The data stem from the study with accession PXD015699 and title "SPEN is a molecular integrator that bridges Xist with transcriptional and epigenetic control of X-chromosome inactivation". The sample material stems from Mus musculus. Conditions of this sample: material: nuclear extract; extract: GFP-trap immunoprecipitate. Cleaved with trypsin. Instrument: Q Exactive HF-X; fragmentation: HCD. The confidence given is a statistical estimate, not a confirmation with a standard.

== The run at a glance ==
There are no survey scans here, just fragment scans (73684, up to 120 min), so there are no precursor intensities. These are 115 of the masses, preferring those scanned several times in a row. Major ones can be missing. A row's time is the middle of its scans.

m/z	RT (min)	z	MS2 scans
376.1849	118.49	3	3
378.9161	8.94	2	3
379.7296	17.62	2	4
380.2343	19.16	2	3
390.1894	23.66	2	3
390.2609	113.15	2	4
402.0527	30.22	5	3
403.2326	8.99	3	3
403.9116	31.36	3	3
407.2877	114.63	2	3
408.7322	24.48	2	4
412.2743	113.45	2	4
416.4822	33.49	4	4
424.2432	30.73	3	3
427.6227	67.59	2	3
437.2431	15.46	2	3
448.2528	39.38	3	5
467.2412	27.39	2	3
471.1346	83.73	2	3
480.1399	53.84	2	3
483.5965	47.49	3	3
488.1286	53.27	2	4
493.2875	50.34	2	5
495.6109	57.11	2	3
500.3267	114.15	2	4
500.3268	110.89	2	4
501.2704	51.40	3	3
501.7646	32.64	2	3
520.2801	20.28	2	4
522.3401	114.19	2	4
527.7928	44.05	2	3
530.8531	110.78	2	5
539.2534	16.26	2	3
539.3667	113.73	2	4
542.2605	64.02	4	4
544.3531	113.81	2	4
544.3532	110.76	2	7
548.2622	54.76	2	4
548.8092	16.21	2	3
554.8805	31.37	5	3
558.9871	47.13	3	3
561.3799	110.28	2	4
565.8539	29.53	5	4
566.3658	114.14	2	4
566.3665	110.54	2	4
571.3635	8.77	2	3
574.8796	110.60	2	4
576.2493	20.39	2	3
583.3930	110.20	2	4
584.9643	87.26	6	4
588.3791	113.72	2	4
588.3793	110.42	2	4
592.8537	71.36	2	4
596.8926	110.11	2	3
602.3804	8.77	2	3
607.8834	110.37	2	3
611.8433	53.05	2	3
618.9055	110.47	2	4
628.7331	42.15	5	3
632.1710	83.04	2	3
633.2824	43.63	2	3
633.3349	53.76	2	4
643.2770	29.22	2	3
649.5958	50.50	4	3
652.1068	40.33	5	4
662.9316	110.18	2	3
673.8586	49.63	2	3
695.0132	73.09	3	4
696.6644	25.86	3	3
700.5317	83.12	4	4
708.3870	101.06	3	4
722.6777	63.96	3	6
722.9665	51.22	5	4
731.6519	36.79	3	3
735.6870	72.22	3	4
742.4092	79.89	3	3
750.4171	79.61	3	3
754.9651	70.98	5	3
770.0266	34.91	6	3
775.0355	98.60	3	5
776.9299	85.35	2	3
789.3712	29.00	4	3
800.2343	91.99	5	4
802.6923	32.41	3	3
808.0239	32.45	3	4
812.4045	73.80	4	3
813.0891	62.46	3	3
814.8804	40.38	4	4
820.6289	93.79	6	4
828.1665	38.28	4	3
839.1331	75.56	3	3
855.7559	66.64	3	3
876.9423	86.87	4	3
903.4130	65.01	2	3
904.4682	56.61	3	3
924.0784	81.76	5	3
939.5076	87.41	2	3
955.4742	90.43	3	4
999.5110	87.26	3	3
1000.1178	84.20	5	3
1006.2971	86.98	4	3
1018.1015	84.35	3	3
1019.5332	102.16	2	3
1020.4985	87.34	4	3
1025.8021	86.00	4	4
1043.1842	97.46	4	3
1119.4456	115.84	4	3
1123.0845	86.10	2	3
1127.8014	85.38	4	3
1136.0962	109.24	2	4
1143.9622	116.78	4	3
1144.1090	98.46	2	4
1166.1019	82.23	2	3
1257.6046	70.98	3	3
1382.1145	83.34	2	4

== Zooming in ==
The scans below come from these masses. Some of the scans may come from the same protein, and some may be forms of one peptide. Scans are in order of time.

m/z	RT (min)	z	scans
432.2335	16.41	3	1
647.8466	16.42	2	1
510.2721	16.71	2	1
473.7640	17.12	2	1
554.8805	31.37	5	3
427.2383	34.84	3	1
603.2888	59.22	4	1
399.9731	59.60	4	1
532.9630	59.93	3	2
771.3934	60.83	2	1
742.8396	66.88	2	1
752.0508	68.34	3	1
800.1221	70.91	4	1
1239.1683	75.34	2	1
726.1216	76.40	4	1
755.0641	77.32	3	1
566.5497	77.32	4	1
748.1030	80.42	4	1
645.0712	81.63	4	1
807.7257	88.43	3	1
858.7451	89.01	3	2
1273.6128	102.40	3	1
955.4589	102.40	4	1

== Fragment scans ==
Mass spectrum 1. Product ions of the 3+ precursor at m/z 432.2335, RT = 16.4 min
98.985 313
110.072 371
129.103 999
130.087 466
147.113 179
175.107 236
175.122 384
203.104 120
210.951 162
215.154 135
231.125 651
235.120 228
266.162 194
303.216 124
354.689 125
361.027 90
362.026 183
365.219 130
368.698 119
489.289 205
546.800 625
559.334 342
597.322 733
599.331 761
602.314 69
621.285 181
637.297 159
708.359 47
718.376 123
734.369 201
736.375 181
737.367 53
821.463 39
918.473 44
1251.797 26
Fragment annotation:
- 175.107: a2
- 203.104: b2
- 303.216: y2
- 489.289: y7^2
- 546.800: y8^2
- 559.334: y4
- 597.322: y9^2
- 637.297: b5
- 736.375: b6
- 821.463: y6
Possible sequences:
#1 TTDRYVQQKR [firm, 99%]

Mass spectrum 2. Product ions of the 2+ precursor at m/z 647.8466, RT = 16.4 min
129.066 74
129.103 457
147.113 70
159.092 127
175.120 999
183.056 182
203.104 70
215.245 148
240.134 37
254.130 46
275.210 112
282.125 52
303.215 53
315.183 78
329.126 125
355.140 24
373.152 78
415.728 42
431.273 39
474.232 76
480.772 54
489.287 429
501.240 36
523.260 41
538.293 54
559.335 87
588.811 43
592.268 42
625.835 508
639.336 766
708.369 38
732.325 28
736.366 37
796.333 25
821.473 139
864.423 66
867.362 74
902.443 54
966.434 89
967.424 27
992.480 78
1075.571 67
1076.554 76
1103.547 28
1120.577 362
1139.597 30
The same neutral mass as scan 1, at another charge and at about the same time. The peaks in common include scan 1's b2, b6, y2, y4, y6 and y7^2.
Fragment annotation:
- 175.120: y1
- 203.104: b2
- 303.215: y2
- 431.273: y3
- 474.232: b4
- 480.772: y7-NH3^2
- 489.287: y7^2
- 538.293: y8-NH3^2
- 559.335: y4
- 588.811: y9-NH3^2
- 639.336: p-NH3^2
- 708.369: a6
- 736.366: b6
- 821.473: y6
- 864.423: b7
- 992.480: b8
- 1075.571: y8-NH3
- 1103.547: b9-NH3
- 1120.577: b9
Possible sequences:
#1 TTDRYVQQKR [firm, 99%]

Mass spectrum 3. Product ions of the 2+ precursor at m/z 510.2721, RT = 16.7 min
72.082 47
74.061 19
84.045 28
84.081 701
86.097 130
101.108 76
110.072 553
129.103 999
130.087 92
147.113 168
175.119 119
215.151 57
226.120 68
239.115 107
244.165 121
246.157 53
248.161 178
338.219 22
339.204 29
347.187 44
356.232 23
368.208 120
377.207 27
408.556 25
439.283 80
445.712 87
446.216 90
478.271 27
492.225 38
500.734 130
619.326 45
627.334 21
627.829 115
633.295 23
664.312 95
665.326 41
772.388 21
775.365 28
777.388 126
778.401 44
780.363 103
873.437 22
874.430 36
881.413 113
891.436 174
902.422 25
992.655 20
Fragment annotation:
- 74.061: immonium T
- 84.045: immonium E-H2O
- 84.081: immonium K-NH3
- 86.097: immonium L/I
- 101.108: a1
- 129.103: y1-H2O
- 130.087: y1-NH3
- 147.113: y1
- 215.151: a2
- 226.120: b2-NH3
- 248.161: y2
- 338.219: b3-H2O
- 339.204: b3-NH3
- 356.232: b3
- 377.207: y3
- 446.216: y8^2
- 664.312: y6
- 772.388: b7
- 777.388: y7
- 873.437: b8
- 874.430: y8-NH3
- 891.436: y8
Possible sequences:
#1 KNLASEETK [firm, 99%]

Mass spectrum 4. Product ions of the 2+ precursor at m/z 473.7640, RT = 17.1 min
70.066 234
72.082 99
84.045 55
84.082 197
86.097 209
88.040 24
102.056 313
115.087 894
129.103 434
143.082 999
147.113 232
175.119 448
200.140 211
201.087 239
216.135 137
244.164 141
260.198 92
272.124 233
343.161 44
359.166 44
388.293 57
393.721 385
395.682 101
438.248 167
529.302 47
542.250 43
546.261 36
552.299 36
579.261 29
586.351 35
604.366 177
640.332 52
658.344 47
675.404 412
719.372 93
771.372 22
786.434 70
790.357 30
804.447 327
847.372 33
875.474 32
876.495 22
Fragment annotation:
- 84.045: immonium E-H2O
- 84.082: immonium K-NH3
- 86.097: immonium L/I
- 102.056: immonium E
- 115.087: a2
- 129.103: y1-H2O
- 143.082: b2
- 147.113: y1
- 201.087: int(AE)
- 216.135: int(SK)
- 260.198: y2
- 272.124: b3
- 343.161: b4
- 388.293: y3
- 393.721: y7-H2O^2
- 438.248: y8^2
- 586.351: y5-H2O
- 604.366: y5
- 675.404: y6
- 786.434: y7-H2O
- 804.447: y7
Possible sequences:
#1 AAEAESKLK [firm, 99%]

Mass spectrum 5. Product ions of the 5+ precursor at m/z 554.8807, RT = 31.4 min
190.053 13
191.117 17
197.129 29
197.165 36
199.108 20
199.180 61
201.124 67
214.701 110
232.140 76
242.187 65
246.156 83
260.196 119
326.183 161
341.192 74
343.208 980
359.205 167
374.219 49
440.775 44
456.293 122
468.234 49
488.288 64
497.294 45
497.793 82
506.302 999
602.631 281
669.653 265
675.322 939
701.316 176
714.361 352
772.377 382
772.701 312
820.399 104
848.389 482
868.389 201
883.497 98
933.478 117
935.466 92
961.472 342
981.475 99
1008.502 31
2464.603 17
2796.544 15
Fragment annotation:
- 199.108: int(PT)
- 246.156: y2
- 326.183: y3-NH3
- 343.208: y3
- 374.219: y7^2
- 456.293: y4
- 468.234: b4-H2O
- 602.631: b16^3
- 675.322: b18^3
- 714.361: b6
Possible sequences:
#1 MPTRLDGERPGPNRNNMSPHGIPAR [good, 90%]

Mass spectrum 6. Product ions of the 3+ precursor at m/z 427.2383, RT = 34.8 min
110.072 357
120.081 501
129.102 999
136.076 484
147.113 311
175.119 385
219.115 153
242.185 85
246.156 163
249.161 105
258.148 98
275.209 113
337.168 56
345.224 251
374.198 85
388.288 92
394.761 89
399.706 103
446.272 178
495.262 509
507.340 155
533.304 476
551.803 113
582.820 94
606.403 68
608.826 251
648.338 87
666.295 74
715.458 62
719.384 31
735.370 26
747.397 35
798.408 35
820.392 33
Fragment annotation:
- 120.081: immonium F
- 175.119: y1
- 246.156: y2
- 258.148: y5-H2O^2
- 345.224: y3
- 446.272: y4
- 533.304: y5
- 648.338: b6
- 747.397: b7
Possible sequences:
#1 TKFVDGVSTVAR [firm, 98%]

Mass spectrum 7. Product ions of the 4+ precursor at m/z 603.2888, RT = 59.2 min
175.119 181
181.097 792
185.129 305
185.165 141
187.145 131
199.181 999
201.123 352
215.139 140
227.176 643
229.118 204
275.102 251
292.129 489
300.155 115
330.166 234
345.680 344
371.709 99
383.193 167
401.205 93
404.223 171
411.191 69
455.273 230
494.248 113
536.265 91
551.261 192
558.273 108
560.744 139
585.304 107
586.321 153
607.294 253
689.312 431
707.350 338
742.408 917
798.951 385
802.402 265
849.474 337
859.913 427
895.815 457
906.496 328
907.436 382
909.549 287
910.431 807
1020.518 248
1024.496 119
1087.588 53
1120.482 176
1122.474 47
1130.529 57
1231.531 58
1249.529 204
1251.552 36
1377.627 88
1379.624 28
Fragment annotation:
- 275.102: b2-NH3
- 292.129: b2
- 300.155: int(ADI)
- 330.166: int(DIT)
- 345.680: y6^2
- 401.205: int(ADIT)
- 560.744: y10^2
- 607.294: y16^3
- 689.312: y12^2
- 802.402: y14^2
- 859.913: y15^2
- 910.431: y16^2
- 1024.496: y18^2
- 1120.482: y10
- 1231.531: y11-H2O
- 1249.529: y11
- 1377.627: y12
Possible sequences:
#1 YQADITDLLKEGEEDGRDQSK [good, 90%]

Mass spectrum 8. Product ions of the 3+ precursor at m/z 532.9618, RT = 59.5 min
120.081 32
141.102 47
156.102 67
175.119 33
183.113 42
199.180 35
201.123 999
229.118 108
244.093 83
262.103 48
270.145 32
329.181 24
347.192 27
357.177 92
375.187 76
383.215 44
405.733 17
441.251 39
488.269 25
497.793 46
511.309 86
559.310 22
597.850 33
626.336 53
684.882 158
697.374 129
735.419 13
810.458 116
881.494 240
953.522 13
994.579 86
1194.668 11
Fragment annotation:
- 175.119: y1
- 201.123: a2
- 229.118: b2
- 244.093: int(SSS-H2O)
- 262.103: int(SSS)
- 375.187: int(ISSS)
- 383.215: y3
- 405.733: y7^2
- 441.251: y8^2
- 497.793: y9^2
- 511.309: y4
- 597.850: y11^2
- 626.336: y5
- 684.882: y13^2
- 697.374: y6
- 810.458: y7
- 881.494: y8
- 953.522: b10-H2O
- 994.579: y9
Possible sequences:
#1 DISSSLIALADKHAR [firm, 99%]

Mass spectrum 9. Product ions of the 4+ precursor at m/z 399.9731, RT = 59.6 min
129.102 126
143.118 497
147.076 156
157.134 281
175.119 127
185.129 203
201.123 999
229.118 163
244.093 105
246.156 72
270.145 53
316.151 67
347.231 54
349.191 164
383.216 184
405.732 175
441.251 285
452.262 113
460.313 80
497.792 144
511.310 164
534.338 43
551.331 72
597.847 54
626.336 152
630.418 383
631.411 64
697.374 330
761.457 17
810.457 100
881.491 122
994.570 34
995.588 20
The same neutral mass as scan 8, in a different charge state and at about the same time. The peaks in common include scan 8's y6, y7, y7^2, y8, y8^2, y9, y9^2 and y11^2.
Fragment annotation:
- 157.134: int(IA-CO)
- 175.119: y1
- 185.129: int(IA)
- 201.123: a2
- 229.118: b2
- 246.156: y2
- 316.151: b3
- 349.191: y6^2
- 383.216: y3
- 405.732: y7^2
- 441.251: y8^2
- 497.792: y9^2
- 511.310: y4
- 597.847: y11^2
- 626.336: y5
- 697.374: y6
- 810.457: y7
- 881.491: y8
- 994.570: y9
Possible sequences:
#1 DISSSLIALADKHAR [firm, 99%]

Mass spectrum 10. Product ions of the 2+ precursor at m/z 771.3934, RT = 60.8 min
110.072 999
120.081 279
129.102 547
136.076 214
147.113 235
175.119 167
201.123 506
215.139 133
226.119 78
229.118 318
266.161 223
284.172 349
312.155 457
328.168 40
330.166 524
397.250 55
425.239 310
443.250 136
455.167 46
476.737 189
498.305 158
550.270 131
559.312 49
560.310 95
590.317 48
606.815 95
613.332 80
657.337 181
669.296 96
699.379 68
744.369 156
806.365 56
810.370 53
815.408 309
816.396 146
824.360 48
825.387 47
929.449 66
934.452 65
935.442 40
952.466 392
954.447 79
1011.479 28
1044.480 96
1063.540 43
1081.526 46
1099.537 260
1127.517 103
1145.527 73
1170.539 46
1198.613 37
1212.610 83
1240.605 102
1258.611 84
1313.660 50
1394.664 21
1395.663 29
Fragment annotation:
- 110.072: immonium H
- 120.081: immonium F
- 129.102: y1-H2O
- 147.113: y1
- 201.123: a2
- 215.139: int(IT)
- 229.118: b2
- 266.161: y2-H2O
- 284.172: y2
- 312.155: b3-H2O
- 330.166: b3
- 425.239: b4-H2O
- 443.250: b4
- 455.167: int(HAMD)
- 476.737: y8^2
- 498.305: y4
- 550.270: y9^2
- 590.317: b5
- 606.815: y10^2
- 613.332: y5
- 657.337: y11^2
- 744.369: y6
- 815.408: y7
- 929.449: b8
- 934.452: y8-H2O
- 935.442: y8-NH3
- 952.466: y8
- 1044.480: b9
- 1081.526: y9-H2O
- 1099.537: y9
- 1127.517: b10-H2O
- 1145.527: b10
- 1212.610: y10
- 1240.605: b11-H2O
- 1258.611: b11
- 1313.660: y11
- 1395.663: b12
Possible sequences:
#1 DITLFHAMDTLHK [firm, 99%]

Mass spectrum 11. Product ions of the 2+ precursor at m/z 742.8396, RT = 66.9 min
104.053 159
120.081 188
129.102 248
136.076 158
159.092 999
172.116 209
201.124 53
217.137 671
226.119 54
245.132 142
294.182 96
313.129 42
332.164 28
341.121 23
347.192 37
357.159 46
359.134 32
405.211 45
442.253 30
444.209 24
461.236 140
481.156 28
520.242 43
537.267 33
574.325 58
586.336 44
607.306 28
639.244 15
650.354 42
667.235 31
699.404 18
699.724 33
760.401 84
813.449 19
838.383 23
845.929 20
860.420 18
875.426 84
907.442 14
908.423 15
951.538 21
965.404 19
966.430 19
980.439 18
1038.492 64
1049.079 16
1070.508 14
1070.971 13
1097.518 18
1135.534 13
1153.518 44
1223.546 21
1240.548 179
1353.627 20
Fragment annotation:
- 104.053: immonium M
- 129.102: y1-H2O
- 136.076: immonium Y
- 159.092: immonium W
- 201.124: int(LS)
- 217.137: a2
- 245.132: b2
- 332.164: b3
- 347.192: y3
- 444.209: y4-NH3
- 461.236: y4
- 481.156: int(SDYD)
- 574.325: y5
- 760.401: y6
- 875.426: y7
- 1038.492: y8
- 1153.518: y9
- 1240.548: y10
- 1353.627: y11
Possible sequences:
#1 MLSDYDWINAEK [firm, 99%]

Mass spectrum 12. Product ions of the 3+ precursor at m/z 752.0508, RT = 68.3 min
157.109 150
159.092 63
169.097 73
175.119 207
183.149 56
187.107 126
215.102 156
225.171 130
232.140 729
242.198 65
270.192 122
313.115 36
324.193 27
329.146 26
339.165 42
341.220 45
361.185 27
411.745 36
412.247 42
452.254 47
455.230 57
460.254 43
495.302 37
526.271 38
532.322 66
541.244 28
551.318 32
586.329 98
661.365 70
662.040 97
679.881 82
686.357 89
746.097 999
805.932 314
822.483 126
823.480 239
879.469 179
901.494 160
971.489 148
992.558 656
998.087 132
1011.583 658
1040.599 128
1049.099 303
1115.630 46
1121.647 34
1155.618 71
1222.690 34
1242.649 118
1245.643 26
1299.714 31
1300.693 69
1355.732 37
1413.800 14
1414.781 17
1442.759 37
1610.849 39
Fragment annotation:
- 157.109: y1-H2O
- 175.119: y1
- 187.107: a2
- 215.102: b2
- 329.146: int(DVGG)
- 532.322: y5
- 661.365: y6
- 805.932: y15^2
- 879.469: y8
- 992.558: y9
- 1155.618: y10
- 1242.649: y11
- 1355.732: y12
- 1442.759: y13
- 1610.849: y15
Possible sequences:
#1 VDVGGSEPASLSYLAFEGATKR [firm, 99%]

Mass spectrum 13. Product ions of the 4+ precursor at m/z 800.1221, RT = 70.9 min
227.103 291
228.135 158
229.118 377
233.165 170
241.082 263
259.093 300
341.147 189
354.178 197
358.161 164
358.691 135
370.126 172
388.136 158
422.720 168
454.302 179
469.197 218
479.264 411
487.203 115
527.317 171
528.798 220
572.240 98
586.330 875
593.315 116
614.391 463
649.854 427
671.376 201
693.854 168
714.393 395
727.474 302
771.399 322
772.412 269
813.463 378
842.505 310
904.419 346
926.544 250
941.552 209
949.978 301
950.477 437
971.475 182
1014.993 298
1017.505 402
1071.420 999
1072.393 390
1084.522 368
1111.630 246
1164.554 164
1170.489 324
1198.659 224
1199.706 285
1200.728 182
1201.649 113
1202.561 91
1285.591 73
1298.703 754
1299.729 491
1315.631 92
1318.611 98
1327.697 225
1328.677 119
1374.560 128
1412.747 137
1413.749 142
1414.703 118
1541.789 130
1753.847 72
Fragment annotation:
- 341.147: int(ENP)
- 354.178: b5
- 358.161: int(EVE)
- 370.126: int(EEE-H2O)
- 388.136: int(EEE)
- 487.203: int(EVEE)
- 572.240: int(PEMVD)
- 614.391: y5
- 649.854: y11^2
- 727.474: y6
- 771.399: y13^2
- 842.505: y7
- 949.978: y16^2
- 950.477: y16^2+i
- 1071.420: b12
- 1170.489: b13
- 1201.649: y10
- 1298.703: y11
- 1412.747: y12
- 1413.749: y12+i
- 1541.789: y13
Possible sequences:
#1 AGPGADTGEEGEVEEEVENPEMVDLPEKLK [good, 90%]

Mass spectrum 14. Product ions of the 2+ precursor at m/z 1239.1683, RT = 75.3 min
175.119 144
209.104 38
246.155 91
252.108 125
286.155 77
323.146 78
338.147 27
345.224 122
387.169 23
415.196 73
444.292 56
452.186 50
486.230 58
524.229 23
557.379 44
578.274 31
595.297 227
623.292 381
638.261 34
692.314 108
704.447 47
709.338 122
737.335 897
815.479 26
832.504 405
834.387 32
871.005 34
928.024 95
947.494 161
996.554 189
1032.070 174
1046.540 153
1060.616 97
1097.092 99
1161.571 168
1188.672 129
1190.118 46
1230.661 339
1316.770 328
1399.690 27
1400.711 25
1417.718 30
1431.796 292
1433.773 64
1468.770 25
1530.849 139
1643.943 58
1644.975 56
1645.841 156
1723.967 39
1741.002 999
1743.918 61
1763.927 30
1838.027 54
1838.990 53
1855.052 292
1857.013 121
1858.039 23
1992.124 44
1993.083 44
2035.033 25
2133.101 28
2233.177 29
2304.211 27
Fragment annotation:
- 175.119: y1
- 209.104: int(AH)
- 246.155: y2
- 252.108: int(HN)
- 286.155: b2
- 323.146: int(AHN)
- 338.147: int(EAH)
- 345.224: y3
- 387.169: int(WEA)
- 415.196: b3
- 444.292: y4
- 452.186: int(EAHN)
- 486.230: b4
- 557.379: y5
- 595.297: a5
- 623.292: b5
- 704.447: y6
- 709.338: a6
- 737.335: b6
- 815.479: y7-NH3
- 832.504: y7
- 834.387: b7
- 871.005: y15^2
- 928.024: y16^2
- 996.554: y17^2
- 1032.070: y18^2
- 1046.540: b9
- 1060.616: y9
- 1161.571: b10
- 1188.672: y10
- 1230.661: p-NH3^2
- 1316.770: y11
- 1417.718: b12
- 1431.796: y12
- 1530.849: y13
- 1643.943: y14
- 1645.841: b14
- 1723.967: y15-NH3
- 1741.002: y15
- 1838.027: y16-NH3
- 1855.052: y16
- 2133.101: b18
Possible sequences:
#1 VWEAHNPLVDKQIDQFLVVAR [firm, 99%]

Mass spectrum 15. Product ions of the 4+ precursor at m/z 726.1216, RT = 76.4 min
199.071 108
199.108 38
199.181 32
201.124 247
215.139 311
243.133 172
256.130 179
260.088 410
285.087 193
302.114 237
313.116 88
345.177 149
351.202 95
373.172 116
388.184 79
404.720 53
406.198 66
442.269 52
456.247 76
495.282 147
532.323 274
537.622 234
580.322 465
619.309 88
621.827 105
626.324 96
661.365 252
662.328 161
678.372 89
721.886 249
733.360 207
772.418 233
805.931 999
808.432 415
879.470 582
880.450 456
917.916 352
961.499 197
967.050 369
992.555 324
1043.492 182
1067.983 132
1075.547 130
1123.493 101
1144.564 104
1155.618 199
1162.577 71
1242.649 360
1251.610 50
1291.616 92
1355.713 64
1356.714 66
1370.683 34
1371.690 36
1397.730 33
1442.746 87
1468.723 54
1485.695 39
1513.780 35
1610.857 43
Relative to scan 12, this peptide measures about 647.33 Da heavier. Shared peaks include scan 12's y5, y6, y8, y9, y10, y11, y15 and y15^2.
Fragment annotation:
- 201.124: int(SL)
- 256.130: int(PAS)
- 260.088: b3
- 345.177: a4
- 373.172: b4
- 404.720: y7^2
- 442.269: int(KVDV)
- 456.247: int(PASLS)
- 532.323: y5
- 537.622: y15^3
- 619.309: int(PASLSY)
- 621.827: y11^2
- 661.365: y6
- 678.372: y12^2
- 721.886: y13^2
- 805.931: y15^2
- 808.432: y7
- 879.470: y8
- 961.499: b9
- 992.555: y9
- 1075.547: b11
- 1144.564: b12-H2O
- 1155.618: y10
- 1162.577: b12
- 1242.649: y11
- 1291.616: b13
- 1610.857: y15
Possible sequences:
#1 SGDIFKVDVGGSEPASLSYLAFEGATKR [firm, 98%]

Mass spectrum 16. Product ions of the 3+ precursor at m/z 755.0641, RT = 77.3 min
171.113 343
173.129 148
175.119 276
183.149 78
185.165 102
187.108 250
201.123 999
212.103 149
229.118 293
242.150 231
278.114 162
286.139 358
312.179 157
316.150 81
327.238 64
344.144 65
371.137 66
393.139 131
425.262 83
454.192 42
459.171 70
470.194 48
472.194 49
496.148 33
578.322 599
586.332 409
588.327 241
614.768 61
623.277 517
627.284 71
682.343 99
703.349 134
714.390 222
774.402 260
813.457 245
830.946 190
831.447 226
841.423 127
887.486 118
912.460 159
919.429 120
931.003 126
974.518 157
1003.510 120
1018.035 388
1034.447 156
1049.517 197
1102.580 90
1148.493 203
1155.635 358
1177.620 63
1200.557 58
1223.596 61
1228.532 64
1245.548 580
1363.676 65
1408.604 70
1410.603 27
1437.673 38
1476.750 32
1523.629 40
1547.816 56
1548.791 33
Fragment annotation:
- 175.119: y1
- 201.123: a2
- 229.118: b2
- 316.150: b3
- 682.343: y12^2
- 774.402: y14^2
- 830.946: y15^2
- 831.447: y15^2+i
- 841.423: y7
- 887.486: y16^2
- 912.460: y8
- 931.003: y17^2
- 974.518: y18^2
- 1018.035: y19^2
- 1049.517: y9
- 1177.620: y10
- 1363.676: y12
- 1476.750: y13
Possible sequences:
#1 DISSSLIALADKHATLSVCYR [firm, 99%]

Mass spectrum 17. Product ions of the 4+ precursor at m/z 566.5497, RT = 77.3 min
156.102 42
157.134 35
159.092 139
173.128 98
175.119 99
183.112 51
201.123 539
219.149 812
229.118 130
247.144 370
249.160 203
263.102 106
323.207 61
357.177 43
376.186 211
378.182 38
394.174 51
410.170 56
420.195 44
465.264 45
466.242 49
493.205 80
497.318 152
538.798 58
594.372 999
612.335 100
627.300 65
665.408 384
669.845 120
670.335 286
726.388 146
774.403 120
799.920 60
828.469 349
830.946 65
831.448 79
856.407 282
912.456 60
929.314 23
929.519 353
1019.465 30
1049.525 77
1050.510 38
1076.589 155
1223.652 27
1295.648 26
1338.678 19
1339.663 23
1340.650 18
The same neutral mass as scan 16, in a different charge state and at about the same time. Recurring here: scan 16's b2, y1, y8, y9, y14^2 and y15^2.
Fragment annotation:
- 175.119: y1
- 201.123: a2
- 229.118: b2
- 627.300: y5
- 774.403: y14^2
- 830.946: y15^2
- 831.448: y15^2+i
- 912.456: y8
- 1049.525: y9
Possible sequences:
#1 DISSSLIALADKHATLSVCYR [good, 90%]
Likely co-fragmented peptide: VFLDFFTYAPPKPR (3+), giving b2 247.144, y4 497.318, y5 594.372, y6 665.408, y7 828.469, y8 929.519, y9 1076.589, y10 1223.652, y11 1338.678

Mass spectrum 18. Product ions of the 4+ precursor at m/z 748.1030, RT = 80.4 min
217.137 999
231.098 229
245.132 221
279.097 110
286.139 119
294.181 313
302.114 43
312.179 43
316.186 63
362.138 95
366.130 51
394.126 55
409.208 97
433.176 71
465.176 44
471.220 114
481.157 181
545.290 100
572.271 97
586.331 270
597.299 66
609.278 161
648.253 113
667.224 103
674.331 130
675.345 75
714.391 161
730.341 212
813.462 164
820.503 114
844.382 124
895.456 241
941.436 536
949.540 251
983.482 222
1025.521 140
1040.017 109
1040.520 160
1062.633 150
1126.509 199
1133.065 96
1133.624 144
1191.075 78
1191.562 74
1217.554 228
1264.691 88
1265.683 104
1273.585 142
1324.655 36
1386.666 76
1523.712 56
Fragment annotation:
- 217.137: a2
- 245.132: b2
- 279.097: int(DY)
- 294.181: y2
- 302.114: int(DW)
- 366.130: int(SDY)
- 394.126: int(DYD)
- 409.208: y3
- 465.176: int(YDW)
- 471.220: y8^2
- 481.157: int(SDYD)
- 572.271: y4
- 730.341: y6
- 844.382: y7
- 941.436: y8
- 983.482: y17^2
- 1040.017: y18^2
- 1040.520: y18^2+i
- 1126.509: y10
- 1133.065: y19^2
- 1273.585: y11
- 1386.666: y12
Possible sequences:
#1 MLSDYDWINAEKHLFGQPNSAYDFK [firm, 99%]

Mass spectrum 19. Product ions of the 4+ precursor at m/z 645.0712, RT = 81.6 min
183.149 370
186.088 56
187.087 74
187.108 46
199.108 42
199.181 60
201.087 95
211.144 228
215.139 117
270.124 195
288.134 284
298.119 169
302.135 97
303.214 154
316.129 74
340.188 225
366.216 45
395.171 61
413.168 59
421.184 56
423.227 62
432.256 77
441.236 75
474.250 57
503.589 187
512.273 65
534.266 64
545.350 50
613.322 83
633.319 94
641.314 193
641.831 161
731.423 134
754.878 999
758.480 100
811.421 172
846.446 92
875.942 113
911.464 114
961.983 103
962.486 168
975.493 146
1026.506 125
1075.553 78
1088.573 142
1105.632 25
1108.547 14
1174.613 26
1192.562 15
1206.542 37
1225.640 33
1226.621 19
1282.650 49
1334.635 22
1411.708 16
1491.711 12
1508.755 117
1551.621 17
Fragment annotation:
- 183.149: int(PL-CO)
- 201.087: int(AE)
- 211.144: int(PL)
- 288.134: a2
- 298.119: b2-H2O
- 302.135: int(ETA)
- 303.214: y2
- 316.129: b2
- 340.188: int(PLE)
- 366.216: y5^2
- 395.171: b3-H2O
- 421.184: int(PEGH)
- 432.256: y3
- 441.236: int(PLET)
- 503.589: y12^3
- 512.273: int(PLETA)
- 534.266: int(PEGHL)
- 545.350: y4
- 613.322: y9^2
- 633.319: y10-NH3^2
- 641.314: int(PLETAE)
- 641.831: y10^2
- 731.423: y5
- 754.878: y12^2
- 811.421: y13^2
- 846.446: y6
- 875.942: y14^2
- 911.464: y15^2
- 961.983: y16^2
- 962.486: y16^2+i
- 975.493: y7
- 1026.506: y17^2
- 1088.573: y8
- 1225.640: y9
- 1282.650: y10
- 1334.635: b12-H2O
- 1411.708: y11
- 1491.711: y12-NH3
- 1508.755: y12
Possible sequences:
#1 EWPLETAELPEGHLEDWLEKR [firm, 99%]

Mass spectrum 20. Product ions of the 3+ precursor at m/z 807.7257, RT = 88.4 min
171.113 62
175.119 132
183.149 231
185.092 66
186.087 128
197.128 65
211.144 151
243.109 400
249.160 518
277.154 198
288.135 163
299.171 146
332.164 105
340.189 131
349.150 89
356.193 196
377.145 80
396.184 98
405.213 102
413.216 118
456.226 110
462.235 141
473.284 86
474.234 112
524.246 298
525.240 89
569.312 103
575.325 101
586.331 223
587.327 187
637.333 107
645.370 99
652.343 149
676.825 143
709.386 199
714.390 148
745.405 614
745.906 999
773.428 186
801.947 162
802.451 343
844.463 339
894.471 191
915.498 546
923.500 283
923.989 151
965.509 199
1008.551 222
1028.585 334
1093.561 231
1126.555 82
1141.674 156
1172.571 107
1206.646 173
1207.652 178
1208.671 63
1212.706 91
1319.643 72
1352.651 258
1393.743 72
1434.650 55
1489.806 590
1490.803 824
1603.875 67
Against scan 19, the neutral mass is about 156.10 Da lighter. Moved by the same mass, divided by the ion's charge: scan 19's y5 to 575.325 (y4 here), y10 to 1126.555 (y9 here), y12^2 to 676.825 (y11^2 here).
Fragment annotation:
- 288.135: a2
- 575.325: y4
- 676.825: y11^2
- 1126.555: y9
- 1352.651: b12
Possible sequences:
#1 EWPLETAELPEGHLEDWLEK [tentative, 60%]
#2 another sequence or form [tentative, 40%]
Likely co-fragmented peptide: LYQGINQLPSVIQALEKYEGR (3+), giving y1 175.119, b2 277.154, b3 405.213, b4 462.235, y4 524.246, y5 652.343, y7 894.471, y8 965.509, y9 1093.561, y10 1206.646, y13 1489.806

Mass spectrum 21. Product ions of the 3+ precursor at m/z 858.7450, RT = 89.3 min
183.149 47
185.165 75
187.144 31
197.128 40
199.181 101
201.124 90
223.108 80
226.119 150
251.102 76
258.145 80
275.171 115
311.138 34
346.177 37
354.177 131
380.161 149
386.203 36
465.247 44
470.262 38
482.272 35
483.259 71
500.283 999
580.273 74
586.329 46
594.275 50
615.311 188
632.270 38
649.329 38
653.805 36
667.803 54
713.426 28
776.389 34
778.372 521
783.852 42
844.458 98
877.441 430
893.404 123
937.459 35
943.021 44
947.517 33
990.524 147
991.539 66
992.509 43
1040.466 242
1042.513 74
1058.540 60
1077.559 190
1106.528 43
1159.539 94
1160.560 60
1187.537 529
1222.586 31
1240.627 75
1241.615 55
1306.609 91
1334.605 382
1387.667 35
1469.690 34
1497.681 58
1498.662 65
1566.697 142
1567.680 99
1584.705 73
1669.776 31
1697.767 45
Fragment annotation:
- 201.124: int(SL)
- 223.108: a2
- 226.119: int(PQ)
- 251.102: b2
- 258.145: y2-NH3
- 275.171: y2
- 311.138: int(FY)
- 346.177: b3-H2O
- 354.177: int(PQQ)
- 386.203: y3-NH3
- 482.272: y4-H2O
- 483.259: y4-NH3
- 500.283: y4
- 594.275: b9^2
- 615.311: y5
- 649.329: b5
- 667.803: b10^2
- 778.372: b6
- 783.852: b12-H2O^2
- 877.441: y7
- 893.404: b7
- 990.524: y8
- 1040.466: b8
- 1077.559: y9
- 1159.539: a9
- 1187.537: b9
- 1240.627: y10
- 1306.609: a10
- 1334.605: b10
- 1497.681: b11
- 1566.697: b12-H2O
- 1567.680: b12-NH3
- 1584.705: b12
- 1697.767: b13
Possible sequences:
#1 SYLEREDFFFYSLVYDPQQK [firm, 99%]

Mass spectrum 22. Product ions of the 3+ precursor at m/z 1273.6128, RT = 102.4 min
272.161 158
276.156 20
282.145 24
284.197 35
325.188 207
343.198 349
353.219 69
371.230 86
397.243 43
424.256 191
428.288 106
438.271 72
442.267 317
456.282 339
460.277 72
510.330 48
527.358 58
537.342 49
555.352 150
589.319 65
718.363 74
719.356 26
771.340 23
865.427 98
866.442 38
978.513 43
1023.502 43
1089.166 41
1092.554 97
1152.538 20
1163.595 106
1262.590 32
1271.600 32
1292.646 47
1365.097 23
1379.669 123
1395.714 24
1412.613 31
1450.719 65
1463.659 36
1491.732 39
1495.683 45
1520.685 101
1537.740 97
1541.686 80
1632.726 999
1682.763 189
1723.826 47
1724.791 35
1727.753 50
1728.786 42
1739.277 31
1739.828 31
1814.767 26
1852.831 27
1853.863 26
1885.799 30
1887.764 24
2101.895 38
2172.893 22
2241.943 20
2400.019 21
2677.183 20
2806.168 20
Fragment annotation:
- 272.161: b3
- 276.156: y2
- 284.197: int(ALV)
- 325.188: b4-H2O
- 343.198: b4
- 371.230: y3-H2O
- 428.288: a5
- 438.271: b5-H2O
- 442.267: y4-H2O
- 456.282: b5
- 460.277: y4
- 527.358: a6
- 537.342: b6-H2O
- 555.352: b6
- 589.319: y5
- 718.363: y6
- 865.427: y7
- 978.513: y8
- 1092.554: y9
- 1163.595: y10
- 1292.646: y11
- 1365.097: y23^2
- 1379.669: y12
- 1450.719: y13
- 1537.740: y14
- 1723.826: y15
Possible sequences:
#1 AISALVPQGGPVLCRDEMEEWSASEANLFEEALEK [firm, 99%]

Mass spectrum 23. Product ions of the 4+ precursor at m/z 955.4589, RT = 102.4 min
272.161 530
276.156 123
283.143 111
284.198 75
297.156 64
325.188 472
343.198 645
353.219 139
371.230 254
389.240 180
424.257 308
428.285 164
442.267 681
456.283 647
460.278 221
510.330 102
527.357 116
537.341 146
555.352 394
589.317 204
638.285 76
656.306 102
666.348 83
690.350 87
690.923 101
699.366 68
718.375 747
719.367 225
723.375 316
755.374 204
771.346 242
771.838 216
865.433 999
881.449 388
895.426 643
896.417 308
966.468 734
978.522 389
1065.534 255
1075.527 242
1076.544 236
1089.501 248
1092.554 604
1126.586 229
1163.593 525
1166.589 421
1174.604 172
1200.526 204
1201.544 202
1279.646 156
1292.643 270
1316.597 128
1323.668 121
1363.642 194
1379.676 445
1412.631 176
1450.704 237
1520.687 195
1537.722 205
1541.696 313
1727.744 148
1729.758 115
Same neutral mass as scan 22, in a different charge state and at about the same time. The peaks in common include that scan's y7, y8, y9, y10, y11, y12, y13 and y14.
Fragment annotation:
- 272.161: b3
- 276.156: y2
- 283.143: int(PQG)
- 284.198: int(ALV)
- 325.188: b4-H2O
- 343.198: b4
- 371.230: y3-H2O
- 389.240: y3
- 428.285: a5
- 442.267: y4-H2O
- 456.283: b5
- 460.278: y4
- 527.357: a6
- 537.341: b6-H2O
- 555.352: b6
- 589.317: y5
- 690.350: y12^2
- 718.375: y6
- 865.433: y7
- 978.522: y8
- 1075.527: y9-NH3
- 1092.554: y9
- 1163.593: y10
- 1292.643: y11
- 1379.676: y12
- 1412.631: b27-NH3^2
- 1450.704: y13
- 1537.722: y14
Possible sequences:
#1 AISALVPQGGPVLCRDEMEEWSASEANLFEEALEK [firm, 99%]

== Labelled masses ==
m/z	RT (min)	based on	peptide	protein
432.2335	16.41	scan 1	TTDRYVQQKR	Mta1 (or a close relative)
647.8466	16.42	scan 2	TTDRYVQQKR	Mta1 (or a close relative)
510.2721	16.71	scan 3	KNLASEETK	Smc2
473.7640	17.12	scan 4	AAEAESKLK	Mta1 (or a close relative)
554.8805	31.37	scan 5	MPTRLDGERPGPNRNNMSPHGIPAR	Mta1
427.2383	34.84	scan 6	TKFVDGVSTVAR	Smc2
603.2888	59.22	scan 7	YQADITDLLKEGEEDGRDQSK	Mta1
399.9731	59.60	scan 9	DISSSLIALADKHAR	a variant or close relative of Mta1
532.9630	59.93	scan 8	DISSSLIALADKHAR	a variant or close relative of Mta1
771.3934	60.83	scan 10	DITLFHAMDTLHK	Mta1
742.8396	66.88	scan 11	MLSDYDWINAEK	Smc2
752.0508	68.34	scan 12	VDVGGSEPASLSYLAFEGATKR	Exosc3
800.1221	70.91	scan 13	AGPGADTGEEGEVEEEVENPEMVDLPEKLK	Mta1
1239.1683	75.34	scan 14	VWEAHNPLVDKQIDQFLVVAR	Mta1
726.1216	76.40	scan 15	SGDIFKVDVGGSEPASLSYLAFEGATKR	Exosc3
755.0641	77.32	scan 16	DISSSLIALADKHATLSVCYR	Mta1
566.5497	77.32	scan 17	DISSSLIALADKHATLSVCYR	Mta1
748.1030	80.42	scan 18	MLSDYDWINAEKHLFGQPNSAYDFK	Smc2
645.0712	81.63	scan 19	EWPLETAELPEGHLEDWLEKR	Zmat5
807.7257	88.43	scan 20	EWPLETAELPEGHLEDWLEK (uncertain)	Zmat5, if the peptide is right
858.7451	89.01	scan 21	SYLEREDFFFYSLVYDPQQK	Mta1
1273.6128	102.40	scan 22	AISALVPQGGPVLCRDEMEEWSASEANLFEEALEK	Mta1
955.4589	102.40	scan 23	AISALVPQGGPVLCRDEMEEWSASEANLFEEALEK	Mta1

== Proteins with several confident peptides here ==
- Scans 1, 2, 4, 5, 7, 8, 9, 10, 13, 14, 16, 17, 21, 22 and 23: 11 peptides of Metastasis-associated protein MTA1 (Mta1, Q8K4B0) or of its close relatives.
- Scans 3, 6, 11 and 18: 4 peptides of Structural maintenance of chromosomes protein 2 (Smc2, Q8CG48). These scans cover residues 322-330, 934-958 and 1159-1170 of its 1191 residues.
- Scans 12 and 15: 2 peptides of Exosome complex component RRP40 (Exosc3, Q7TQK4). These scans cover residues 124-151 of its 274 residues.